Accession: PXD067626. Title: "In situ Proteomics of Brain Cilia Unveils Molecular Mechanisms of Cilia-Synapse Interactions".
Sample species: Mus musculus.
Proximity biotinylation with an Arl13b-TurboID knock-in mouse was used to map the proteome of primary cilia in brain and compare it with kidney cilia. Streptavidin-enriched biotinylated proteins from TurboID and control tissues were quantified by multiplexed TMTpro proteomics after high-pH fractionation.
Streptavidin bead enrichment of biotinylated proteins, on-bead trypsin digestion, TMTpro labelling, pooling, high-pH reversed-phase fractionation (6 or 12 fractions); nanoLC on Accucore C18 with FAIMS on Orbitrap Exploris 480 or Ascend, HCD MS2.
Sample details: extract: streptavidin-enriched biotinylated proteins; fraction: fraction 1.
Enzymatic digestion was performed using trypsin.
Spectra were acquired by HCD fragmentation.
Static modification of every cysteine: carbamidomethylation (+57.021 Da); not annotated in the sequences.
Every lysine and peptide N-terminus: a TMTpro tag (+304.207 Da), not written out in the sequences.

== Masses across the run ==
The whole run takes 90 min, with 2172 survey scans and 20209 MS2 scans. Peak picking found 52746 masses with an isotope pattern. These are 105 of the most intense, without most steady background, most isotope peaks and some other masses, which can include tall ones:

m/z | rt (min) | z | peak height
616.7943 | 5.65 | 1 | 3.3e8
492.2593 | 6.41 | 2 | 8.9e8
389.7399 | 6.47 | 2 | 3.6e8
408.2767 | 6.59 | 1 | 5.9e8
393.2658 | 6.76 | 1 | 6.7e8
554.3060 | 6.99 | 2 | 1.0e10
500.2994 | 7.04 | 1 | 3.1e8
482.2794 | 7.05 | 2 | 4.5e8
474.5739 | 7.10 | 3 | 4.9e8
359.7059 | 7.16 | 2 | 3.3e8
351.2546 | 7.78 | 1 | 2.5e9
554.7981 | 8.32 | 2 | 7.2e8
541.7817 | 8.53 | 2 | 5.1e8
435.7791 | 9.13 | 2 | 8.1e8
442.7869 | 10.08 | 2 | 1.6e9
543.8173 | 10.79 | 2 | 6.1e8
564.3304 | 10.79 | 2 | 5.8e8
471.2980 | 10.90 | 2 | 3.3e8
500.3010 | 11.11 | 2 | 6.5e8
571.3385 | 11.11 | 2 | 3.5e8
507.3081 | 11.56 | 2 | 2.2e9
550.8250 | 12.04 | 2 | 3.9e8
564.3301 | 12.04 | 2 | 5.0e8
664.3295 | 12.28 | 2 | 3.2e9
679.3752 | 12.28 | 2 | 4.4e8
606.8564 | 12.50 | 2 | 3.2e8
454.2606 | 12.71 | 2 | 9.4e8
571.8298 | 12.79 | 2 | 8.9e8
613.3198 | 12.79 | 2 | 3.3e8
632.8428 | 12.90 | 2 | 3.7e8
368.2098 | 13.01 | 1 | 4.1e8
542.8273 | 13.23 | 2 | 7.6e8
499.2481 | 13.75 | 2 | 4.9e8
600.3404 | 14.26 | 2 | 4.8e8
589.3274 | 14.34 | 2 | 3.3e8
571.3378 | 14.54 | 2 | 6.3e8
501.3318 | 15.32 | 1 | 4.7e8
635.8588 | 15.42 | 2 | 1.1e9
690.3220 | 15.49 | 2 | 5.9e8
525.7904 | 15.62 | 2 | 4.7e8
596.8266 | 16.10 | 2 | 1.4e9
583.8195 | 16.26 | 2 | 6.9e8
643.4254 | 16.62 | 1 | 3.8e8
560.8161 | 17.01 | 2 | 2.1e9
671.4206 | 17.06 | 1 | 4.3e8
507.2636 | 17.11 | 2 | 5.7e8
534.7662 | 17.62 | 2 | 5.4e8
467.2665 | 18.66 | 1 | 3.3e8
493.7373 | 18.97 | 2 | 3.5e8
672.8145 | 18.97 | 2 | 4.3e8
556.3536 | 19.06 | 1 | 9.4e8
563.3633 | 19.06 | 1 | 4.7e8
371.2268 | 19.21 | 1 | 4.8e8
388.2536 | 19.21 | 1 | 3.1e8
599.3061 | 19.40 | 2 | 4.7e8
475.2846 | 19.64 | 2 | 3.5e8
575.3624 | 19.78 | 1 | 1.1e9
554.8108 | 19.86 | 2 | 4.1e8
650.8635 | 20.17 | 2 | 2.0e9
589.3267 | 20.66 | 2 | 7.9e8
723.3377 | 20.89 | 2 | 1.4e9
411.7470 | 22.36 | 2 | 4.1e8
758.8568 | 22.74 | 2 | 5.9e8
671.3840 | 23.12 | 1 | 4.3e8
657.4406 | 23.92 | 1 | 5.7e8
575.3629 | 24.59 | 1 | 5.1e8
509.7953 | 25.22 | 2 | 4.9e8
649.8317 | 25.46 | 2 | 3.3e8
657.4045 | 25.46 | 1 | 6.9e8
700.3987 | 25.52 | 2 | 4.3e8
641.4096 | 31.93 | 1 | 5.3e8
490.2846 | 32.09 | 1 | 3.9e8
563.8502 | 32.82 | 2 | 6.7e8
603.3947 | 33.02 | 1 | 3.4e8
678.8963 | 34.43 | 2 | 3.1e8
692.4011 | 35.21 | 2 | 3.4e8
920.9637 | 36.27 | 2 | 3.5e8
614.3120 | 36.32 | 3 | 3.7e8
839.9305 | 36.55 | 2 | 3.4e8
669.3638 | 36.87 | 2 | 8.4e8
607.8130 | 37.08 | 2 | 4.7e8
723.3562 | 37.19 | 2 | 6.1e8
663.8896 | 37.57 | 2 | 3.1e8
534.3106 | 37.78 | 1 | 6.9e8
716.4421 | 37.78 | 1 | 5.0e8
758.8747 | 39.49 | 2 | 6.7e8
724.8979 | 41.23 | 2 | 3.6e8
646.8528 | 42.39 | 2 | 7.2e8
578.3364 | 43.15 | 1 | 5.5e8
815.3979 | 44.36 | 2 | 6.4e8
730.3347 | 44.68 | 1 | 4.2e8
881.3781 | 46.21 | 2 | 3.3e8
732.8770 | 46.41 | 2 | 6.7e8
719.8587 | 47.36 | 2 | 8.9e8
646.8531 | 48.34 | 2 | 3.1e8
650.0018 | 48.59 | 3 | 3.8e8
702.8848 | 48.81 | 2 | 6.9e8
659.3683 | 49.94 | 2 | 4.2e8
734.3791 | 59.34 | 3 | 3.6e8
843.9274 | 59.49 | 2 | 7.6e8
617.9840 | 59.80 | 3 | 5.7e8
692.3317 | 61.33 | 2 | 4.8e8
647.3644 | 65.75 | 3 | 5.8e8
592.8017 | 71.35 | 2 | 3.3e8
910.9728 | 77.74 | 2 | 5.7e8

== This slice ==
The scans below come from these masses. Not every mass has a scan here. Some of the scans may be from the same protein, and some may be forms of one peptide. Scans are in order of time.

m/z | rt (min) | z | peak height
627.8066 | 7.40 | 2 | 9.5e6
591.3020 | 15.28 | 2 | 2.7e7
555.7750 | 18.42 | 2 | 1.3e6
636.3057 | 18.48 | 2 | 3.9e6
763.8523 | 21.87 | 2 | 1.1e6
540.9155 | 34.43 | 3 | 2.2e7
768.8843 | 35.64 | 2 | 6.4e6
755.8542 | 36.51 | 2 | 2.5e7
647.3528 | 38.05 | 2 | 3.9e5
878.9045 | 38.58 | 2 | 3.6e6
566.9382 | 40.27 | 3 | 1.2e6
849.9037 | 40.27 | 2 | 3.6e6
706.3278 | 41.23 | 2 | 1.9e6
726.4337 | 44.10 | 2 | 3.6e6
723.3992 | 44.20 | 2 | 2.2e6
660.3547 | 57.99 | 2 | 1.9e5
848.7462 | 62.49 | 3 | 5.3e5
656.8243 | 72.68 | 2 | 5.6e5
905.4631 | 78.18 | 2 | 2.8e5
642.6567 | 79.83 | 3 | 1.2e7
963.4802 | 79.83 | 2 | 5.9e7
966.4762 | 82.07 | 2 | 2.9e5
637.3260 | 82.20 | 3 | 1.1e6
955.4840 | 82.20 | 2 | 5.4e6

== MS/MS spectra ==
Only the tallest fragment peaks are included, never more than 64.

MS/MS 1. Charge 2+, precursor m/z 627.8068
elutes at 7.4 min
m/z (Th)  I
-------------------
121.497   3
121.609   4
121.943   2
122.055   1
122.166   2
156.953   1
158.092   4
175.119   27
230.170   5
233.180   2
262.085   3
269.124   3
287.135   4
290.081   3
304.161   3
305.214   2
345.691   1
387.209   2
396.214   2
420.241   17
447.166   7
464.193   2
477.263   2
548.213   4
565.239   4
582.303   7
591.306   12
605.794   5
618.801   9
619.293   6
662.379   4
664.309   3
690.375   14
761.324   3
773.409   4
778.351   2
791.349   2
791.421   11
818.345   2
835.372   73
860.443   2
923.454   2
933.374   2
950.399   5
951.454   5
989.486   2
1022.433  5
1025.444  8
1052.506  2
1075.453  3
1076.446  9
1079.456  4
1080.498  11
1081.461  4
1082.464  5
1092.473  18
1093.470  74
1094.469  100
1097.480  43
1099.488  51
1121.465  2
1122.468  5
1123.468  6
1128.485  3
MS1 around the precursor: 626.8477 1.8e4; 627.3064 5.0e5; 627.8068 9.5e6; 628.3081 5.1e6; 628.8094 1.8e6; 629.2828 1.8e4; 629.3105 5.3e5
Top hit: DGNVTCER (confident)
From: Fascin (Fscn1, Q61553)
What each peak is: 158.092 -> y1-17 | 175.119 -> y1 | 287.135 -> y2-17 | 304.161 -> y2 | 305.214 -> whole tag | 420.241 -> b1 | 447.166 -> y3-17 | 464.193 -> y3 | 477.263 -> b2 | 548.213 -> y4-17 | 565.239 -> y4 | 591.306 -> b3 | 618.801 -> precursor-18^2 | 619.293 -> precursor-17^2 | 662.379 -> a4 | 664.309 -> y5 | 690.375 -> b4 | 761.324 -> y6-17 | 773.409 -> b5-18 | 778.351 -> y6 | 791.421 -> b5 | 818.345 -> y7-17 | 835.372 -> y7 | 923.454 -> a6 | 951.454 -> b6 | 1052.506 -> a7 | 1080.498 -> b7

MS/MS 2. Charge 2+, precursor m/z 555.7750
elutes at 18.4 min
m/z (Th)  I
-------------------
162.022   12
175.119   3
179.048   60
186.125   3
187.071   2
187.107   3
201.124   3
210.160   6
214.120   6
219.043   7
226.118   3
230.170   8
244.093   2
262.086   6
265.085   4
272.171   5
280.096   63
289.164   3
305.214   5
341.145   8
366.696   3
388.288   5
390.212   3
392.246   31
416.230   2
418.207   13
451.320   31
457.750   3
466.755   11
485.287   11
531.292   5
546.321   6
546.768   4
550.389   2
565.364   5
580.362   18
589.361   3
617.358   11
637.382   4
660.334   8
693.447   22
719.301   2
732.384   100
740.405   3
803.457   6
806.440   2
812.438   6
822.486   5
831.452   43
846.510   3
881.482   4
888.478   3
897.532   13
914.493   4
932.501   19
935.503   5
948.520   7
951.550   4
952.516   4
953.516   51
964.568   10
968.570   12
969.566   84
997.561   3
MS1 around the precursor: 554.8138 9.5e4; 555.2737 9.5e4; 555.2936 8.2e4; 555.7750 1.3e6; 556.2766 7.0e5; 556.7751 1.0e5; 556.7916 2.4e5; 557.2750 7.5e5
Top hit: SPGADVTC (confident)
From: Autophagy-related protein 2 homolog B (Atg2b, Q80XK6)
What each peak is: 179.048 -> y1 | 187.071 -> internal-AD | 201.124 -> internal-VT | 226.118 -> internal-PGA | 244.093 -> internal-GAD | 262.086 -> y2-18 | 280.096 -> y2 | 305.214 -> whole tag | 341.145 -> internal-PGAD | 392.246 -> b1 | 546.321 -> b3 | 546.768 -> precursor-18^2 | 589.361 -> a4 | 617.358 -> b4 | 719.301 -> y7 | 732.384 -> b5 | 803.457 -> a6 | 831.452 -> b6 | 914.493 -> b7-18 | 932.501 -> b7

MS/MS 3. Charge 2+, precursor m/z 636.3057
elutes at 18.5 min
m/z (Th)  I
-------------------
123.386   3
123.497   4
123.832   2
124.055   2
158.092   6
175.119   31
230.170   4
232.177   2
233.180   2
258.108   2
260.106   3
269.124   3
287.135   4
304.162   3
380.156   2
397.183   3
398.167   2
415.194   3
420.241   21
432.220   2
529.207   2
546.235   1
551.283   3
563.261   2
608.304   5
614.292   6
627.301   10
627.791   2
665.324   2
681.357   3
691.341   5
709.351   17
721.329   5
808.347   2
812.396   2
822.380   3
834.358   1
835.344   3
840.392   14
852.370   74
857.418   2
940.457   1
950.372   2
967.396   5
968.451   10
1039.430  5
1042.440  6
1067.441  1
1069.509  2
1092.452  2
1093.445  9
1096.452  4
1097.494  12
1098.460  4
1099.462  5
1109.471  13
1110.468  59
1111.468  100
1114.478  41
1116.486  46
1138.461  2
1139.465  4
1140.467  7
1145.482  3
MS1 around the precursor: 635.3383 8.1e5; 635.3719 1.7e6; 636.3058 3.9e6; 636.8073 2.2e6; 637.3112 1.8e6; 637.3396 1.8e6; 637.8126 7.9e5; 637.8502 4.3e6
Top hit: DMGTMQER (confident)
From: ATP synthase F(1) complex catalytic subunit beta, mitochondrial (Atp5f1b, P56480)
What each peak is: 158.092 -> y1-17 | 175.119 -> y1 | 287.135 -> y2-17 | 304.162 -> y2 | 415.194 -> y3-17 | 420.241 -> b1 | 432.220 -> y3 | 546.235 -> y4-17 | 551.283 -> b2 | 563.261 -> y4 | 608.304 -> b3 | 627.301 -> precursor-18^2 | 627.791 -> precursor-17^2 | 681.357 -> a4 | 691.341 -> b4-18 | 709.351 -> b4 | 721.329 -> y6 | 812.396 -> a5 | 822.380 -> b5-18 | 834.358 -> y7-18 | 835.344 -> y7-17 | 840.392 -> b5 | 852.370 -> y7 | 940.457 -> a6 | 968.451 -> b6 | 1097.494 -> b7

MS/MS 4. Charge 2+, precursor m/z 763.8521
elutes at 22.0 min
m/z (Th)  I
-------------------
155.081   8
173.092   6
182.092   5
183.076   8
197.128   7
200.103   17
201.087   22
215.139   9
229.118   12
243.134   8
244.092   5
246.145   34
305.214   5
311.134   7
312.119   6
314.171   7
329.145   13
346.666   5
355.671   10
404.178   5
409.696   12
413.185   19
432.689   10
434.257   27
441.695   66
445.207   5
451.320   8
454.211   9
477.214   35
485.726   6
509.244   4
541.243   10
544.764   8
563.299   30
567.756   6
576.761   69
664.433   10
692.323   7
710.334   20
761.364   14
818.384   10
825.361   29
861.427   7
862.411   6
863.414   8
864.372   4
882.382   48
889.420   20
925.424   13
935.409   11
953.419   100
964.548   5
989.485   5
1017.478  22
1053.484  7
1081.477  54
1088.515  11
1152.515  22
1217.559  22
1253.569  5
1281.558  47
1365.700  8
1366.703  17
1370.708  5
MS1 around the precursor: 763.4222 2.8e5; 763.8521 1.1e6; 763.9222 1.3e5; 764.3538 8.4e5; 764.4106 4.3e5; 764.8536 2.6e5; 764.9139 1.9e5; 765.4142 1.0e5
Top hit: EEM(ox)DGAQAELN (confident)
From: Tumor susceptibility gene 101 protein (Tsg101, Q61187)
What each peak is: 173.092 -> internal-AE-28 | 183.076 -> internal-AE-18 | 200.103 -> internal-AQ | 201.087 -> internal-AE | 215.139 -> internal-EL-28 | 229.118 -> y2-17 | 243.134 -> internal-EL | 244.092 -> internal-DGA | 246.145 -> y2 | 305.214 -> whole tag | 311.134 -> internal-QAE-18 | 314.171 -> internal-AEL | 329.145 -> internal-QAE | 434.257 -> b1 | 563.299 -> b2 | 692.323 -> b3-18 | 710.334 -> b3 | 761.364 -> b4-64 | 818.384 -> b5-64 | 825.361 -> b4 | 864.372 -> b5-18 | 882.382 -> b5 | 889.420 -> b6-64 | 925.424 -> a6 | 935.409 -> b6-18 | 953.419 -> b6 | 1017.478 -> b7-64 | 1053.484 -> a7 | 1081.477 -> b7 | 1088.515 -> b8-64 | 1152.515 -> b8 | 1217.559 -> b9-64 | 1253.569 -> a9 | 1281.558 -> b9

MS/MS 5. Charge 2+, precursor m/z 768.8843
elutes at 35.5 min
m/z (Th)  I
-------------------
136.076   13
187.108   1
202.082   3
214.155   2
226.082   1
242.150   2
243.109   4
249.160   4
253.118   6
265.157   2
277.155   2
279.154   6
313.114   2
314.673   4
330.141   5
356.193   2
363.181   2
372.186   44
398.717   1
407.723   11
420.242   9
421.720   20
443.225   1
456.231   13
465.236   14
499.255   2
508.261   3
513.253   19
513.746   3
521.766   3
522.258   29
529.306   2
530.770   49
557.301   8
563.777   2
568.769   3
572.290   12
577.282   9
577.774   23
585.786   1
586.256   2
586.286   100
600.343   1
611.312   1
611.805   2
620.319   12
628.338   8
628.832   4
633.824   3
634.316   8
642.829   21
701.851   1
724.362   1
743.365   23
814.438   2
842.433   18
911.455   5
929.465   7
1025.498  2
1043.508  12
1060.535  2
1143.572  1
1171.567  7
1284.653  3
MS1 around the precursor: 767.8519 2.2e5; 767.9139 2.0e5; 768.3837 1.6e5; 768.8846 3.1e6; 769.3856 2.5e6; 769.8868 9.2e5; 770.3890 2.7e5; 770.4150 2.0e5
Top hit: DHADVSNQLYA (confident)
From: V-type proton ATPase subunit B, brain isoform (Atp6v1b2, P62814)
What each peak is: 136.076 -> Imm-Y | 187.108 -> internal-VS | 202.082 -> internal-SN | 214.155 -> internal-QL-28 | 242.150 -> internal-QL | 243.109 -> internal-NQ | 249.160 -> internal-LY-28 | 253.118 -> y2 | 277.155 -> internal-LY | 330.141 -> internal-SNQ | 356.193 -> internal-NQL | 420.242 -> b1 | 421.720 -> b5^2 | 443.225 -> internal-SNQL | 456.231 -> b6-18^2 | 465.236 -> b6^2 | 513.253 -> b7-18^2 | 513.746 -> b7-17^2 | 522.258 -> b7^2 | 529.306 -> a2 | 557.301 -> b2 | 577.282 -> b8-18^2 | 577.774 -> b8-17^2 | 586.286 -> b8^2 | 600.343 -> a3 | 628.338 -> b3 | 633.824 -> b9-18^2 | 634.316 -> b9-17^2 | 642.829 -> b9^2 | 724.362 -> b10^2 | 743.365 -> b4 | 814.438 -> a5 | 842.433 -> b5 | 911.455 -> b6-18 | 929.465 -> b6 | 1025.498 -> b7-18 | 1043.508 -> b7 | 1143.572 -> a8 | 1171.567 -> b8 | 1284.653 -> b9

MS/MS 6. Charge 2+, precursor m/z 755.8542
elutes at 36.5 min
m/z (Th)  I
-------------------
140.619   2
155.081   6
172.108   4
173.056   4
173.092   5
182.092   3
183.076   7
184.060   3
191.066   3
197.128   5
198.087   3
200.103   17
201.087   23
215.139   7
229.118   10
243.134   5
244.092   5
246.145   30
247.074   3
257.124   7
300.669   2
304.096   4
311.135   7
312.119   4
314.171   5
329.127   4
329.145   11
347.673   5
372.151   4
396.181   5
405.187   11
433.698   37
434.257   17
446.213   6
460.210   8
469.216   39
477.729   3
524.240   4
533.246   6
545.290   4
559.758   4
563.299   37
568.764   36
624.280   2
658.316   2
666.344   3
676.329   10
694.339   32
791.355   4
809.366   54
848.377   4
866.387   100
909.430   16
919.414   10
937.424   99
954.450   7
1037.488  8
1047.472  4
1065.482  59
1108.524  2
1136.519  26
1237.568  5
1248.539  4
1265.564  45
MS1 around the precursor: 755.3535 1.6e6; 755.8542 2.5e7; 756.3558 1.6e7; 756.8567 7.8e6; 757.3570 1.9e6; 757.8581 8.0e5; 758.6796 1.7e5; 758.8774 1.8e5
Compared with scan 4, the neutral mass is about 16.00 Da lighter. Recurring here: that scan's b1, b2 and y2. Shifted by that mass: scan 4's b3 to 694.339, b4 to 809.366, b5 to 866.387, b6 to 937.424, b7 to 1065.482.
Top hit: EEMDGAQAELN (confident)
From: Tumor susceptibility gene 101 protein (Tsg101, Q61187)
What each peak is: 172.108 -> internal-AQ-28 | 173.056 -> internal-DG | 173.092 -> internal-AE-28 | 183.076 -> internal-AE-18 | 200.103 -> internal-AQ | 201.087 -> internal-AE | 215.139 -> internal-EL-28 | 229.118 -> y2-17 | 243.134 -> internal-EL | 244.092 -> internal-DGA | 246.145 -> y2 | 247.074 -> internal-MD | 257.124 -> internal-GAQ | 304.096 -> internal-MDG | 311.135 -> internal-QAE-18 | 314.171 -> internal-AEL | 329.145 -> internal-QAE | 372.151 -> internal-DGAQ | 434.257 -> b1 | 545.290 -> b2-18 | 563.299 -> b2 | 666.344 -> a3 | 676.329 -> b3-18 | 694.339 -> b3 | 791.355 -> b4-18 | 809.366 -> b4 | 848.377 -> b5-18 | 866.387 -> b5 | 909.430 -> a6 | 919.414 -> b6-18 | 937.424 -> b6 | 1037.488 -> a7 | 1047.472 -> b7-18 | 1065.482 -> b7 | 1108.524 -> a8 | 1136.519 -> b8 | 1237.568 -> a9 | 1248.539 -> b9-17 | 1265.564 -> b9

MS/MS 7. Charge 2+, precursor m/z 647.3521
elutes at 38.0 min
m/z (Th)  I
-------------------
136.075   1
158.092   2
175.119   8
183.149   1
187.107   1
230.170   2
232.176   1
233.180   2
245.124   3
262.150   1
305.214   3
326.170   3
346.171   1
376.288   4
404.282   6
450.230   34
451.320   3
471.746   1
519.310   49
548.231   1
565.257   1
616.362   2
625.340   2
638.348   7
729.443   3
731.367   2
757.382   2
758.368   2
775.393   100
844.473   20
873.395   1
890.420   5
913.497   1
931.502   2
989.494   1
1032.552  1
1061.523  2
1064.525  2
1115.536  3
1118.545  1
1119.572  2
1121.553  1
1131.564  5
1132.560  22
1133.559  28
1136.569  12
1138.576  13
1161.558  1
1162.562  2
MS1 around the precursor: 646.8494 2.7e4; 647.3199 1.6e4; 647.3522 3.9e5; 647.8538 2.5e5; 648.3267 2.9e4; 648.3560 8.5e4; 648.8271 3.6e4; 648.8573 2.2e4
Top hit: VDPLDSTSR (confident)
From: ATP synthase F(1) complex catalytic subunit beta, mitochondrial (Atp5f1b, P56480)
What each peak is: 158.092 -> y1-17 | 175.119 -> y1 | 245.124 -> y2-17 | 262.150 -> y2 | 305.214 -> whole tag | 326.170 -> internal-DPL | 346.171 -> y3-17 | 376.288 -> a1 | 404.282 -> b1 | 450.230 -> y4 | 519.310 -> b2 | 548.231 -> y5-17 | 565.257 -> y5 | 616.362 -> b3 | 638.348 -> precursor-18^2 | 729.443 -> b4 | 757.382 -> y7-18 | 758.368 -> y7-17 | 775.393 -> y7 | 844.473 -> b5 | 873.395 -> y8-17 | 890.420 -> y8 | 913.497 -> b6-18 | 931.502 -> b6 | 1032.552 -> b7

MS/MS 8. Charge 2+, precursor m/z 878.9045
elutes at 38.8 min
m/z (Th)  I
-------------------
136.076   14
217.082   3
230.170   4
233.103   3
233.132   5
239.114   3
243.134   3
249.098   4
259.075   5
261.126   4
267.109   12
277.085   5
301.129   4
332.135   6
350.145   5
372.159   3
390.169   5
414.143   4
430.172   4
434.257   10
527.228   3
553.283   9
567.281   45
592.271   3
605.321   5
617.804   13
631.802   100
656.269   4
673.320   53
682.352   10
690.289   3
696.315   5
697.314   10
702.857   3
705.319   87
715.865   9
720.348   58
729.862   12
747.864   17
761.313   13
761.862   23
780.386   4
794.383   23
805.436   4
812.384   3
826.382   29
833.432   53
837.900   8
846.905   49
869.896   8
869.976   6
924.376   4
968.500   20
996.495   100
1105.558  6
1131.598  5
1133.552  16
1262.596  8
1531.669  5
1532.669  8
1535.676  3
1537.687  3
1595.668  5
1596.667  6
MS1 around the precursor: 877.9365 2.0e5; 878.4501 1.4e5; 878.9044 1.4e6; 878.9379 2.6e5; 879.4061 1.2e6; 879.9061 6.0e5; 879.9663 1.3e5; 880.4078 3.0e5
Top hit: EGNDLYHEM(ox)IES (confident)
From: ATP synthase F(1) complex catalytic subunit beta, mitochondrial (Atp5f1b, P56480)
What each peak is: 136.076 -> Imm-Y | 217.082 -> y2-18 | 233.132 -> internal-M(ox)I-28 | 239.114 -> internal-HE-28 | 243.134 -> internal-IE | 249.098 -> internal-HE-18 | 259.075 -> internal-EM(ox)-18 | 261.126 -> internal-M(ox)I | 267.109 -> internal-HE | 277.085 -> internal-EM(ox) | 301.129 -> internal-YH | 372.159 -> y6-18^2 | 390.169 -> internal-EM(ox)I | 414.143 -> internal-HEM(ox) | 430.172 -> internal-YHE | 434.257 -> b1 | 527.228 -> internal-HEM(ox)I | 567.281 -> b7^2 | 605.321 -> b3 | 631.802 -> b8^2 | 696.315 -> b9-18^2 | 697.314 -> y6-64 | 705.319 -> b9^2 | 720.348 -> b4 | 761.313 -> y6 | 761.862 -> b10^2 | 805.436 -> a5 | 826.382 -> b11^2 | 833.432 -> b5 | 846.905 -> precursor-64^2 | 869.896 -> precursor-18^2 | 924.376 -> y7 | 968.500 -> a6 | 996.495 -> b6 | 1105.558 -> a7 | 1133.552 -> b7 | 1262.596 -> b8

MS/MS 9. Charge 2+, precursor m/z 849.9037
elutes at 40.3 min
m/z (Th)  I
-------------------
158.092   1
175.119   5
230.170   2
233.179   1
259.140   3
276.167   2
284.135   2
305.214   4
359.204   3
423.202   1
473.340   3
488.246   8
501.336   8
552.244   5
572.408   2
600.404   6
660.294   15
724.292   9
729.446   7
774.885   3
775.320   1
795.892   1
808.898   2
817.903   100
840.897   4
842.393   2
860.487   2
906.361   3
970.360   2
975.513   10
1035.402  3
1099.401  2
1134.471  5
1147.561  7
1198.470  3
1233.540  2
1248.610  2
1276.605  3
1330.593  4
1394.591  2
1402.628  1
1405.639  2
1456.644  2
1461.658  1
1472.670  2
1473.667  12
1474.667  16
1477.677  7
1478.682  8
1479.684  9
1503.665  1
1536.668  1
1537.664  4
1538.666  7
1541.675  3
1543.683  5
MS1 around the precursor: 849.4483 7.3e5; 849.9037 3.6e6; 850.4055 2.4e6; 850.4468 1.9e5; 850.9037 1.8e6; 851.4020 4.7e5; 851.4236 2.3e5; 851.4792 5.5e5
Top hit: PVVEMDGDEM(ox)TR (confident)
From: Isocitrate dehydrogenase [NADP], mitochondrial (Idh2, P54071)
What each peak is: 158.092 -> y1-17 | 175.119 -> y1 | 259.140 -> y2-17 | 276.167 -> y2 | 305.214 -> whole tag | 359.204 -> y3-64 | 423.202 -> y3 | 473.340 -> a2 | 488.246 -> y4-64 | 501.336 -> b2 | 552.244 -> y4 | 572.408 -> a3 | 600.404 -> b3 | 660.294 -> y6-64 | 724.292 -> y6 | 729.446 -> b4 | 775.320 -> y7-64 | 817.903 -> precursor-64^2 | 840.897 -> precursor-18^2 | 860.487 -> b5 | 906.361 -> y8-64 | 970.360 -> y8 | 975.513 -> b6 | 1035.402 -> y9-64 | 1099.401 -> y9 | 1134.471 -> y10-64 | 1147.561 -> b8 | 1198.470 -> y10 | 1233.540 -> y11-64 | 1248.610 -> a9 | 1276.605 -> b9 | 1405.639 -> b10-18

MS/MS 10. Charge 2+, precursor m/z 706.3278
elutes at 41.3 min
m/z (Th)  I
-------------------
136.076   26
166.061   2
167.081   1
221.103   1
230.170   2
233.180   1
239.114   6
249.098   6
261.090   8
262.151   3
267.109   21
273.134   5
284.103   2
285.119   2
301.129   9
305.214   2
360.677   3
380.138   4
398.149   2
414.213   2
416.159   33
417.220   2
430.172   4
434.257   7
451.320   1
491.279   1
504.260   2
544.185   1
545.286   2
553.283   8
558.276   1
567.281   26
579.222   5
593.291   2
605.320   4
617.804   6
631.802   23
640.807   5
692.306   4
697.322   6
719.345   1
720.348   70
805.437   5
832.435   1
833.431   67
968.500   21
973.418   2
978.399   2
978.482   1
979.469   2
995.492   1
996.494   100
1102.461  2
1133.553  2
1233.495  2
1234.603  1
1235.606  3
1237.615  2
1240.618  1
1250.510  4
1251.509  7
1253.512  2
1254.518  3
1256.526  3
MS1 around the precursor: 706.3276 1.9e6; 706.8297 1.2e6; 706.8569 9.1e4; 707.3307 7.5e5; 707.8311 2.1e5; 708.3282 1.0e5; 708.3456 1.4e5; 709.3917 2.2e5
Compared with scan 8, the neutral mass is about 345.15 Da lighter. The peaks in common include that scan's b1, b3, b4, b5, b6, b7, b7^2 and b8^2. Moved by the same mass: scan 8's y6 to 416.159 (y3 here), y7 to 579.222 (y4 here).
Top hit: EGNDLYHEM (confident)
From: ATP synthase F(1) complex catalytic subunit beta, mitochondrial (Atp5f1b, P56480)
What each peak is: 136.076 -> Imm-Y | 239.114 -> internal-HE-28 | 249.098 -> internal-HE-18 | 261.090 -> y2-18 | 267.109 -> internal-HE | 273.134 -> internal-YH-28 | 301.129 -> internal-YH | 305.214 -> whole tag | 398.149 -> y3-18 | 414.213 -> internal-LYH | 416.159 -> y3 | 430.172 -> internal-YHE | 434.257 -> b1 | 491.279 -> b2 | 558.276 -> b7-18^2 | 567.281 -> b7^2 | 579.222 -> y4 | 605.320 -> b3 | 631.802 -> b8^2 | 692.306 -> y5 | 697.322 -> precursor-18^2 | 720.348 -> b4 | 805.437 -> a5 | 833.431 -> b5 | 968.500 -> a6 | 978.399 -> y8 | 978.482 -> b6-18 | 979.469 -> b6-17 | 996.494 -> b6 | 1133.553 -> b7

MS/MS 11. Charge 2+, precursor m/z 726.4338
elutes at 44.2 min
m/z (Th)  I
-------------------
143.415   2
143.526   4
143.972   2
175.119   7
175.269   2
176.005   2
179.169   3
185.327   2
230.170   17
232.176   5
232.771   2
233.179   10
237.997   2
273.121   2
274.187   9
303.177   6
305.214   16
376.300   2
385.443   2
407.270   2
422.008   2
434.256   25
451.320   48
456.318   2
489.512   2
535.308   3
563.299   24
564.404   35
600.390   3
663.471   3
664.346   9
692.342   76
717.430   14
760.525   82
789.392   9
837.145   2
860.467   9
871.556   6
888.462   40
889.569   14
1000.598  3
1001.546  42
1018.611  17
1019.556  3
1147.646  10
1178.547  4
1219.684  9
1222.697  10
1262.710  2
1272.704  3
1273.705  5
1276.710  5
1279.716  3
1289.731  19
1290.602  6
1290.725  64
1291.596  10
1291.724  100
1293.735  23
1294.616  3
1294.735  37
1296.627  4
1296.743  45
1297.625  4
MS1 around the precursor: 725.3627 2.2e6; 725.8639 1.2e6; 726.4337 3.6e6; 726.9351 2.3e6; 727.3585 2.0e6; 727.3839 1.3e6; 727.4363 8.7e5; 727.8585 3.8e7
Top hit: EEEPVIK (confident)
From: Autophagy-related protein 2 homolog B (Atg2b, Q80XK6)
What each peak is: 305.214 -> whole tag | 434.256 -> b1 | 451.320 -> y1 | 535.308 -> a2 | 563.299 -> b2 | 564.404 -> y2 | 663.471 -> y3 | 664.346 -> a3 | 692.342 -> b3 | 717.430 -> precursor-18^2 | 760.525 -> y4 | 789.392 -> b4 | 860.467 -> a5 | 871.556 -> y5-18 | 888.462 -> b5 | 889.569 -> y5 | 1000.598 -> y6-18 | 1001.546 -> b6 | 1018.611 -> y6

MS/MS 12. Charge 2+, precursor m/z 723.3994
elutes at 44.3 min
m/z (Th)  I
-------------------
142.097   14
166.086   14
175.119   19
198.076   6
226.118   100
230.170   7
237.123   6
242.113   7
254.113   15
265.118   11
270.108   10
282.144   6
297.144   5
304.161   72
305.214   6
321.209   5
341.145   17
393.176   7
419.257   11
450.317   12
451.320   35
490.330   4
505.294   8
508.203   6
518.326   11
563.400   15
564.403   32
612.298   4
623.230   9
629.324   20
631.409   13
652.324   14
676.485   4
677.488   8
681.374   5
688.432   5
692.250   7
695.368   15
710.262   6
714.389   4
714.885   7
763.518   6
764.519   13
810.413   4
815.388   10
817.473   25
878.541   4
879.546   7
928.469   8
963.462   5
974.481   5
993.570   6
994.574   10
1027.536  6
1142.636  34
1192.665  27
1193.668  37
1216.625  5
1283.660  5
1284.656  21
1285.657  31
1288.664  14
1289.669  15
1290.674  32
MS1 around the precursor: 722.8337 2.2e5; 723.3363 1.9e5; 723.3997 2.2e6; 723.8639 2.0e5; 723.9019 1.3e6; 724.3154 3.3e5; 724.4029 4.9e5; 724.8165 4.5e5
Top hit: NVIGEPIDER (confident)
From: ATP synthase F(1) complex catalytic subunit beta, mitochondrial (Atp5f1b, P56480)
What each peak is: 175.119 -> y1 | 304.161 -> y2 | 305.214 -> whole tag | 419.257 -> b1 | 490.330 -> a2 | 518.326 -> b2 | 612.298 -> y5-17 | 629.324 -> y5 | 631.409 -> b3 | 688.432 -> b4 | 714.389 -> precursor-18^2 | 714.885 -> precursor-17^2 | 815.388 -> y7 | 817.473 -> b5 | 928.469 -> y8 | 1027.536 -> y9 | 1142.636 -> b8

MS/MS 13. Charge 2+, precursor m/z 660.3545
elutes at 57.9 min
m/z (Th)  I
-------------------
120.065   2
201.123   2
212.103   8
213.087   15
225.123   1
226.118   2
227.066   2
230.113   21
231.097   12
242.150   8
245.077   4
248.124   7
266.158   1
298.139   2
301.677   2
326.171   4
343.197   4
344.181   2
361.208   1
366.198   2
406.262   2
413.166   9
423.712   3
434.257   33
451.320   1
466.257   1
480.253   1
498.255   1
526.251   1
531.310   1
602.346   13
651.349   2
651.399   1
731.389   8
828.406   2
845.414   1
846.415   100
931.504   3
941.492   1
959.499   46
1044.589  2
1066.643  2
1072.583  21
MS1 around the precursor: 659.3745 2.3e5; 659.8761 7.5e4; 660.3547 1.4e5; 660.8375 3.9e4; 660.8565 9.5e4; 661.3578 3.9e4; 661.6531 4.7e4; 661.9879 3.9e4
Top hit: EPAEDILQT (confident)
From: Lanosterol 14-alpha demethylase (Cyp51a1, Q8K0C4)
What each peak is: 120.065 -> y1 | 227.066 -> internal-ED-18 | 230.113 -> y2-18 | 231.097 -> y2-17 | 242.150 -> internal-LQ | 245.077 -> internal-ED | 248.124 -> y2 | 298.139 -> internal-PAE | 343.197 -> y3-18 | 344.181 -> y3-17 | 361.208 -> y3 | 406.262 -> a1 | 413.166 -> internal-PAED | 434.257 -> b1 | 526.251 -> internal-PAEDI | 531.310 -> b2 | 602.346 -> b3 | 651.349 -> precursor-18^2 | 731.389 -> b4 | 828.406 -> b5-18 | 846.415 -> b5 | 931.504 -> a6 | 941.492 -> b6-18 | 959.499 -> b6 | 1044.589 -> a7 | 1072.583 -> b7

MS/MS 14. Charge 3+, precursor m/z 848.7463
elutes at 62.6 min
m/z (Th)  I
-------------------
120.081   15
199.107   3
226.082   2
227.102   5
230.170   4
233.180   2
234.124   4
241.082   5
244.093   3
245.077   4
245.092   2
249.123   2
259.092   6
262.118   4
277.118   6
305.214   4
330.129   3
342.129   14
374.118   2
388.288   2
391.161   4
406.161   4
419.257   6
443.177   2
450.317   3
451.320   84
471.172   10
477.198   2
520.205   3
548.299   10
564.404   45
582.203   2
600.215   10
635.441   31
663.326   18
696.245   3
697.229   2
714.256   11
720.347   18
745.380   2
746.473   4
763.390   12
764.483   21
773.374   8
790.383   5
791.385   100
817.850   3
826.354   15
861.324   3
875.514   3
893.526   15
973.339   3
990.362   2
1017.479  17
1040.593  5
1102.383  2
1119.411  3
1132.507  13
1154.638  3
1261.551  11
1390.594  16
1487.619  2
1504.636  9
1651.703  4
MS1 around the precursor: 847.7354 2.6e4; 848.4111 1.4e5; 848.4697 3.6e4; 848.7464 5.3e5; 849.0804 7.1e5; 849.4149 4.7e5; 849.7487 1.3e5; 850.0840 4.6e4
Top hit: NEN(deam)GAPEDEENFEEAIK (confident)
From: NEDD8-activating enzyme E1 regulatory subunit (Nae1, Q8VBW6)
What each peak is: 120.081 -> Imm-F | 199.107 -> internal-PE-28 | 226.082 -> internal-EN-18 | 227.102 -> internal-PE | 234.124 -> internal-NF-28 | 241.082 -> internal-EE-18 | 244.093 -> internal-EN | 245.077 -> internal-EN(deam) | 249.123 -> internal-FE-28 | 259.092 -> internal-EE | 262.118 -> internal-NF | 277.118 -> internal-FE | 305.214 -> whole tag | 330.129 -> internal-EEA | 342.129 -> internal-PED | 374.118 -> internal-EDE | 391.161 -> internal-ENF | 406.161 -> internal-FEE | 419.257 -> b1 | 451.320 -> y1 | 471.172 -> internal-PEDE | 477.198 -> internal-FEEA | 520.205 -> internal-EENF | 548.299 -> b2 | 564.404 -> y2 | 600.215 -> internal-PEDEE | 635.441 -> y3 | 663.326 -> b3 | 714.256 -> internal-PEDEEN | 720.347 -> b4 | 746.473 -> y4-18 | 763.390 -> a5 | 764.483 -> y4 | 773.374 -> b5-18 | 791.385 -> b5 | 875.514 -> y5-18 | 893.526 -> y5 | 1017.479 -> b7 | 1040.593 -> y6 | 1132.507 -> b8 | 1154.638 -> y7 | 1261.551 -> b9 | 1390.594 -> b10 | 1487.619 -> b11-17 | 1504.636 -> b11 | 1651.703 -> b12

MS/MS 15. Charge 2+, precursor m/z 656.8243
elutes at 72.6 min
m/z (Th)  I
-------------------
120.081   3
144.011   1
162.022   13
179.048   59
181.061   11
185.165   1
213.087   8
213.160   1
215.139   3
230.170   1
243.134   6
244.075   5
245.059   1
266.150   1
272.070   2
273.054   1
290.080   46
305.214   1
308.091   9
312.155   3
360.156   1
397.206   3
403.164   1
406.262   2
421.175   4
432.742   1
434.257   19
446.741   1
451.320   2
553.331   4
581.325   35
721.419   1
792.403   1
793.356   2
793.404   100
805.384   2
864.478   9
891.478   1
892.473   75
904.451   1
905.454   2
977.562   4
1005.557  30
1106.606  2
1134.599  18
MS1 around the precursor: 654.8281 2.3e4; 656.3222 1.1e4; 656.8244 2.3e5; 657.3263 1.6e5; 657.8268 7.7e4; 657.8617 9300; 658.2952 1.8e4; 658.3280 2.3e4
Top hit: EFPDVLEC (confident)
From: Glutamate--cysteine ligase regulatory subunit (Gclm, O09172)
What each peak is: 120.081 -> Imm-F | 179.048 -> y1 | 185.165 -> internal-VL-28 | 213.087 -> internal-PD | 213.160 -> internal-VL | 215.139 -> internal-LE-28 | 243.134 -> internal-LE | 290.080 -> y2-18 | 305.214 -> whole tag | 308.091 -> y2 | 312.155 -> internal-PDV | 360.156 -> internal-FPD | 403.164 -> y3-18 | 406.262 -> a1 | 421.175 -> y3 | 434.257 -> b1 | 553.331 -> a2 | 581.325 -> b2 | 793.404 -> b4 | 864.478 -> a5 | 892.473 -> b5 | 977.562 -> a6 | 1005.557 -> b6 | 1106.606 -> a7 | 1134.599 -> b7

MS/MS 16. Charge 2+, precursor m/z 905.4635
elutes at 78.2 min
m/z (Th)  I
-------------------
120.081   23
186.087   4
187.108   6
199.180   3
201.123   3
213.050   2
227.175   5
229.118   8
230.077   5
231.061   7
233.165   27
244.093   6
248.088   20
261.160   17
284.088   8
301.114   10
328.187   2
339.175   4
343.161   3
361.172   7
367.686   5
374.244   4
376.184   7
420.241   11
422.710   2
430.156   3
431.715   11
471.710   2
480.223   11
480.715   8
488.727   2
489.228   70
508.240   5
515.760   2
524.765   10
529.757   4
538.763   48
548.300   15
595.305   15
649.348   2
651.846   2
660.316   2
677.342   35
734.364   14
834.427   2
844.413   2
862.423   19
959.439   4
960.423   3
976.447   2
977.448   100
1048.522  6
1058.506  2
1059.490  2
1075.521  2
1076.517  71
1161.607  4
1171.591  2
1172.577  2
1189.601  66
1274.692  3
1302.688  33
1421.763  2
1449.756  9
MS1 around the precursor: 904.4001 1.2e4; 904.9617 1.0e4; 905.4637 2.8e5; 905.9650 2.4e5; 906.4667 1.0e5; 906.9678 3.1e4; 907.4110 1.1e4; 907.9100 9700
Top hit: DQEGQDVLLFIDN (confident)
From: ATP synthase F(1) complex catalytic subunit beta, mitochondrial (Atp5f1b, P56480)
What each peak is: 120.081 -> Imm-F | 186.087 -> internal-GQ | 199.180 -> internal-LL-28 | 201.123 -> internal-ID-28 | 227.175 -> internal-LL | 229.118 -> internal-ID | 230.077 -> y2-18 | 231.061 -> y2-17 | 233.165 -> internal-LF-28 | 244.093 -> internal-QD | 248.088 -> y2 | 261.160 -> internal-LF | 301.114 -> internal-GQD | 328.187 -> internal-DVL | 343.161 -> y3-18 | 361.172 -> y3 | 374.244 -> internal-LLF | 376.184 -> internal-FID | 420.241 -> b1 | 430.156 -> internal-EGQD | 508.240 -> y4 | 548.300 -> b2 | 649.348 -> a3 | 660.316 -> b3-17 | 677.342 -> b3 | 734.364 -> b4 | 834.427 -> a5 | 844.413 -> b5-18 | 862.423 -> b5 | 959.439 -> b6-18 | 960.423 -> b6-17 | 977.448 -> b6 | 1048.522 -> a7 | 1058.506 -> b7-18 | 1059.490 -> b7-17 | 1076.517 -> b7 | 1161.607 -> a8 | 1171.591 -> b8-18 | 1172.577 -> b8-17 | 1189.601 -> b8 | 1274.692 -> a9 | 1302.688 -> b9 | 1421.763 -> a10 | 1449.756 -> b10

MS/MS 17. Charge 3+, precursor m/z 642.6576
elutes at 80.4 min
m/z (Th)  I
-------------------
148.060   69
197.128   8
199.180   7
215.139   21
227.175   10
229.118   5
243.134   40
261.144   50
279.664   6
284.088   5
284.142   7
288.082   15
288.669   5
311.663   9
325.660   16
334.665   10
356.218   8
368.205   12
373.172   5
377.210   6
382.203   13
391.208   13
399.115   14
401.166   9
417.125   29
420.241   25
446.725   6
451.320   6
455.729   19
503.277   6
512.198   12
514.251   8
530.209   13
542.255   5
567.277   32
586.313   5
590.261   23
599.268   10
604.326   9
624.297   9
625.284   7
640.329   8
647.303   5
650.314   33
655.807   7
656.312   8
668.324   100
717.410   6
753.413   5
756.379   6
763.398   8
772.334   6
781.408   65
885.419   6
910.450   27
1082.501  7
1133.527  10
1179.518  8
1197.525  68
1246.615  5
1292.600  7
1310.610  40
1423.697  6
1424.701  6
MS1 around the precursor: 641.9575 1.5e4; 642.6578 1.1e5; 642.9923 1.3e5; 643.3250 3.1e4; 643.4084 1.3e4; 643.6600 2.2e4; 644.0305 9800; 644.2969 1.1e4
Top hit: DM(ox)TLEGDDLILEIE (confident)
From: Pyruvate carboxylase, mitochondrial (Pc, Q05920)
What each peak is: 148.060 -> y1 | 197.128 -> internal-TL-18 | 199.180 -> internal-LI-28 | 215.139 -> internal-TL | 227.175 -> internal-LI | 229.118 -> internal-DL | 243.134 -> y2-18 | 261.144 -> y2 | 288.082 -> internal-GDD | 356.218 -> internal-ILE | 401.166 -> internal-GDDL | 417.125 -> internal-EGDD | 420.241 -> b1 | 503.277 -> b2-64 | 567.277 -> b2 | 604.326 -> b3-64 | 640.329 -> a3 | 650.314 -> b3-18 | 668.324 -> b3 | 717.410 -> b4-64 | 753.413 -> a4 | 763.398 -> b4-18 | 781.408 -> b4 | 910.450 -> b5 | 1082.501 -> b7 | 1133.527 -> b8-64 | 1179.518 -> b8-18 | 1197.525 -> b8 | 1246.615 -> b9-64 | 1292.600 -> b9-18 | 1310.610 -> b9 | 1423.697 -> b10 | 1424.701 -> b10 isotope

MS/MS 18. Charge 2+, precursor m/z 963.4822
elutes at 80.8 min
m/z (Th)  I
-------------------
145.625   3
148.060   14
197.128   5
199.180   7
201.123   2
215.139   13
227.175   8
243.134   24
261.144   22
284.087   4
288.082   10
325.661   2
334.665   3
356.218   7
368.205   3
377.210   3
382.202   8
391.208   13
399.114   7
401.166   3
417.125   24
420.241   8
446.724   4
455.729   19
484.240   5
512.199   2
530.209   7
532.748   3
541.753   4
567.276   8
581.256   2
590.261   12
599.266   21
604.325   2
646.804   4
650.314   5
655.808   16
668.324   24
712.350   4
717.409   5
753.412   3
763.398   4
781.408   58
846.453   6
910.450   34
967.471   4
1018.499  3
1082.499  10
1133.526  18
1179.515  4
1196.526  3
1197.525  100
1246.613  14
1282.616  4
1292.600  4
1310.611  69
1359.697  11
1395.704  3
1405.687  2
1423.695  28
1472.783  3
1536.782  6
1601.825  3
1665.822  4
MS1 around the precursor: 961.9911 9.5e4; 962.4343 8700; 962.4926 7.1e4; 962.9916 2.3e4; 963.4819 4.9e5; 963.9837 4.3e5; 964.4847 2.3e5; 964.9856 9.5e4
Same neutral mass as scan 17, at another charge and at about the same time. Recurring here: scan 17's b4, b5, b7, b8, b9, b10, y1 and y2.
Top hit: DM(ox)TLEGDDLILEIE (confident)
From: Pyruvate carboxylase, mitochondrial (Pc, Q05920)
What each peak is: 148.060 -> y1 | 197.128 -> internal-TL-18 | 199.180 -> internal-LI-28 | 215.139 -> internal-TL | 227.175 -> internal-LI | 243.134 -> y2-18 | 261.144 -> y2 | 288.082 -> internal-GDD | 356.218 -> internal-ILE | 401.166 -> internal-GDDL | 417.125 -> internal-EGDD | 420.241 -> b1 | 567.276 -> b2 | 604.325 -> b3-64 | 650.314 -> b3-18 | 668.324 -> b3 | 717.409 -> b4-64 | 753.412 -> a4 | 763.398 -> b4-18 | 781.408 -> b4 | 846.453 -> b5-64 | 910.450 -> b5 | 967.471 -> b6 | 1018.499 -> b7-64 | 1082.499 -> b7 | 1133.526 -> b8-64 | 1179.515 -> b8-18 | 1197.525 -> b8 | 1246.613 -> b9-64 | 1282.616 -> a9 | 1292.600 -> b9-18 | 1310.611 -> b9 | 1359.697 -> y12 | 1395.704 -> a10 | 1405.687 -> b10-18 | 1423.695 -> b10 | 1472.783 -> b11-64 | 1536.782 -> b11 | 1601.825 -> b12-64 | 1665.822 -> b12

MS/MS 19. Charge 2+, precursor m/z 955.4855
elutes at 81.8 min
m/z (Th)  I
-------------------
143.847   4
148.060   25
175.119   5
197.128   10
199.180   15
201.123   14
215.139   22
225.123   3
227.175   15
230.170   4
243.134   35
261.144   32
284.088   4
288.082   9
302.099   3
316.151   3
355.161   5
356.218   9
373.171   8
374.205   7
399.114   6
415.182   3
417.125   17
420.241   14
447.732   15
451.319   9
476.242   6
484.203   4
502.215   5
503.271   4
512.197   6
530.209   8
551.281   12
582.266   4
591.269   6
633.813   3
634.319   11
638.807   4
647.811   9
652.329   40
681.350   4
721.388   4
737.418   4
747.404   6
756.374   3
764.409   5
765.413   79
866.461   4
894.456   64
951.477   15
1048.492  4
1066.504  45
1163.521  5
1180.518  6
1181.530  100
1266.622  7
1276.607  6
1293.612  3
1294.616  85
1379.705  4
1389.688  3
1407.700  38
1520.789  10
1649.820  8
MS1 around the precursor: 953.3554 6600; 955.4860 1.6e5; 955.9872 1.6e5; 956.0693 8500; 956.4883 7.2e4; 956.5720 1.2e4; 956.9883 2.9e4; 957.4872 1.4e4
Compared with scan 18, this peptide measures about 15.99 Da lighter. Recurring here: scan 18's b1, y1 and y2. Shifted by that mass: scan 18's b2 to 551.281, b3 to 652.329, b4 to 765.413, b5 to 894.456, b6 to 951.477.
Top hit: DMTLEGDDLILEIE (confident)
From: Pyruvate carboxylase, mitochondrial (Pc, Q05920)
What each peak is: 148.060 -> y1 | 197.128 -> internal-TL-18 | 199.180 -> internal-LI-28 | 215.139 -> internal-TL | 227.175 -> internal-LI | 243.134 -> y2-18 | 261.144 -> y2 | 284.088 -> internal-EGD-18 | 288.082 -> internal-GDD | 302.099 -> internal-EGD | 356.218 -> internal-ILE | 415.182 -> internal-LEGD | 417.125 -> internal-EGDD | 420.241 -> b1 | 503.271 -> y4 | 551.281 -> b2 | 634.319 -> b3-18 | 652.329 -> b3 | 737.418 -> a4 | 747.404 -> b4-18 | 765.413 -> b4 | 866.461 -> a5 | 894.456 -> b5 | 951.477 -> b6 | 1048.492 -> b7-18 | 1066.504 -> b7 | 1163.521 -> b8-18 | 1181.530 -> b8 | 1266.622 -> a9 | 1276.607 -> b9-18 | 1294.616 -> b9 | 1379.705 -> a10 | 1389.688 -> b10-18 | 1407.700 -> b10 | 1520.789 -> b11 | 1649.820 -> b12

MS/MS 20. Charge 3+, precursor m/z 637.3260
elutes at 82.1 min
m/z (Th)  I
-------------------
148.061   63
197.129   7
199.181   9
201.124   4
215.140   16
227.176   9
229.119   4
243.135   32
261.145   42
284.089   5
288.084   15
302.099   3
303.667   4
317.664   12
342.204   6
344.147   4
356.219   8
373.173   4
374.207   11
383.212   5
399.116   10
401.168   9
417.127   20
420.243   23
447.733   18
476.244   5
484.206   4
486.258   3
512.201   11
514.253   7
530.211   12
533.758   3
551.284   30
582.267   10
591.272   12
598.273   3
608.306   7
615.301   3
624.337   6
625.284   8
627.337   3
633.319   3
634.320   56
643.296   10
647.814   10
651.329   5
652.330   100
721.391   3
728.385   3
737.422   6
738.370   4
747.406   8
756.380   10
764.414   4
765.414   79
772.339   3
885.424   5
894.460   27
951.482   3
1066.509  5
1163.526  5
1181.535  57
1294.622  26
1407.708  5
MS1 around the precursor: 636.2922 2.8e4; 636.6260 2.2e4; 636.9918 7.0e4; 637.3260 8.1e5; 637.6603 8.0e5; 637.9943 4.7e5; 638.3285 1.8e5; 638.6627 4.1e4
Same neutral mass as scan 19, in a different charge state and at about the same time. Recurring here: scan 19's b5, b6, b7, b8, b9, b10, y1 and y2.
Top hit: DMTLEGDDLILEIE (confident)
From: Pyruvate carboxylase, mitochondrial (Pc, Q05920)
What each peak is: 148.061 -> y1 | 197.129 -> internal-TL-18 | 199.181 -> internal-LI-28 | 201.124 -> internal-DL-28 | 215.140 -> internal-TL | 227.176 -> internal-LI | 229.119 -> internal-DL | 243.135 -> y2-18 | 261.145 -> y2 | 284.089 -> internal-EGD-18 | 288.084 -> internal-GDD | 302.099 -> internal-EGD | 342.204 -> internal-DLI | 344.147 -> internal-DDL | 356.219 -> internal-ILE | 401.168 -> internal-GDDL | 417.127 -> internal-EGDD | 420.243 -> b1 | 551.284 -> b2 | 624.337 -> a3 | 634.320 -> b3-18 | 652.330 -> b3 | 737.422 -> a4 | 747.406 -> b4-18 | 765.414 -> b4 | 894.460 -> b5 | 951.482 -> b6 | 1066.509 -> b7 | 1163.526 -> b8-18 | 1181.535 -> b8 | 1294.622 -> b9 | 1407.708 -> b10

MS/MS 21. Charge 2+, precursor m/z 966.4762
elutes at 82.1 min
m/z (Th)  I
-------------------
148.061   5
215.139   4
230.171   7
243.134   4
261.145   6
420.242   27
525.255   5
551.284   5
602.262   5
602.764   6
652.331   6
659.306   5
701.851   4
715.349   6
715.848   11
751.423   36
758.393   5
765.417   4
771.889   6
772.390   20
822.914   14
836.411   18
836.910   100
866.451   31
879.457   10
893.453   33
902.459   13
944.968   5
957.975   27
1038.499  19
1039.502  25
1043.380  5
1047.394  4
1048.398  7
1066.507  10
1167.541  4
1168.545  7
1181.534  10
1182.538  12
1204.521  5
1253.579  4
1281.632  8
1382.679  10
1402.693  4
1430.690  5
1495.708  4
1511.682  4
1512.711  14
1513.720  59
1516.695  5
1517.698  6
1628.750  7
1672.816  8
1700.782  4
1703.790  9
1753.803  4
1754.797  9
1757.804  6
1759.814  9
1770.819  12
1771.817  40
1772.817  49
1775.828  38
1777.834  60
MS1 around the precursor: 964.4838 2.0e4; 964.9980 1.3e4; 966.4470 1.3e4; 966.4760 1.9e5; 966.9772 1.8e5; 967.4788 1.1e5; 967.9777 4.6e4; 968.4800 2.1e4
Against scan 19, the neutral mass is about 21.98 Da heavier. Shared peaks include that scan's b1, b2, b3, b4, b7, b8, y1 and y2. Moved by the same mass: scan 19's y4 to 525.255.
Top hit: DMTLEGDDLILEIE plus a sodium ion in place of a proton (+21.982 Da), site not determined (probable)
From: Pyruvate carboxylase, mitochondrial (Pc, Q05920)
What each peak is: 148.061 -> y1 | 243.134 -> y2-18 | 261.145 -> y2 | 420.242 -> b1 | 525.255 -> y4 | 551.284 -> b2 | 652.331 -> b3 | 751.423 -> y6 | 765.417 -> b4 | 866.451 -> y7 | 1038.499 -> y9 | 1066.507 -> b7 | 1167.541 -> y10 | 1181.534 -> b8 | 1182.538 -> b8 isotope | 1512.711 -> y13

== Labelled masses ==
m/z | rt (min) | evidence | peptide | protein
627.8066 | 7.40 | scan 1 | DGNVTCER | Fscn1
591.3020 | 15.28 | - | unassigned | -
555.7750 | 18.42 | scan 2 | SPGADVTC | Atg2b
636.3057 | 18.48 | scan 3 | DMGTMQER | Atp5f1b
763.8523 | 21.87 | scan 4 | EEM(ox)DGAQAELN | Tsg101
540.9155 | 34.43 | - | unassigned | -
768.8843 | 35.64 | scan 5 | DHADVSNQLYA | Atp6v1b2
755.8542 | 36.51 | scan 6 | EEMDGAQAELN | Tsg101
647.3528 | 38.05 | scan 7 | VDPLDSTSR | Atp5f1b
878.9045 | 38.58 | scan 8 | EGNDLYHEM(ox)IES | Atp5f1b
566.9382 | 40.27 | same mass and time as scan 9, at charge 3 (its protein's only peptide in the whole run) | PVVEMDGDEM(ox)TR | Idh2 (rests on one peptide)
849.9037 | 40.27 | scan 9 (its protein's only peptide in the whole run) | PVVEMDGDEM(ox)TR | Idh2 (rests on one peptide)
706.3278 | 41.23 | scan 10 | EGNDLYHEM | Atp5f1b
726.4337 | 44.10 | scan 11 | EEEPVIK | Atg2b
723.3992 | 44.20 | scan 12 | NVIGEPIDER | Atp5f1b
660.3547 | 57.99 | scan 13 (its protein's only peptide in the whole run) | EPAEDILQT | Cyp51a1 (rests on one peptide)
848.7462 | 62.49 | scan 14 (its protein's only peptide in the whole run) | NEN(deam)GAPEDEENFEEAIK | Nae1 (rests on one peptide)
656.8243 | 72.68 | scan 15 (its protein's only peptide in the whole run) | EFPDVLEC | Gclm (rests on one peptide)
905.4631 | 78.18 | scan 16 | DQEGQDVLLFIDN | Atp5f1b
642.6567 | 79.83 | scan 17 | DM(ox)TLEGDDLILEIE | Pc
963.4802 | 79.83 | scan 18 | DM(ox)TLEGDDLILEIE | Pc
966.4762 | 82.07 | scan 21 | DMTLEGDDLILEIE plus a sodium ion in place of a proton (+21.982 Da), site not determined | Pc
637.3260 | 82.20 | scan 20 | DMTLEGDDLILEIE | Pc
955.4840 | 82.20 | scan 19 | DMTLEGDDLILEIE | Pc

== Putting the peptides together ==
- Scans 2 and 11: 2 peptides of Autophagy-related protein 2 homolog B (Atg2b, Q80XK6). These scans cover residues 1504-1510 and 1741-1748 of its 2075 residues.
- Scans 3, 7, 8, 10, 12 and 16: 6 peptides of ATP synthase F(1) complex catalytic subunit beta, mitochondrial (Atp5f1b, P56480). These scans cover residues 146-155, 242-253, 295-307, 338-345 and 398-406 of its 529 residues.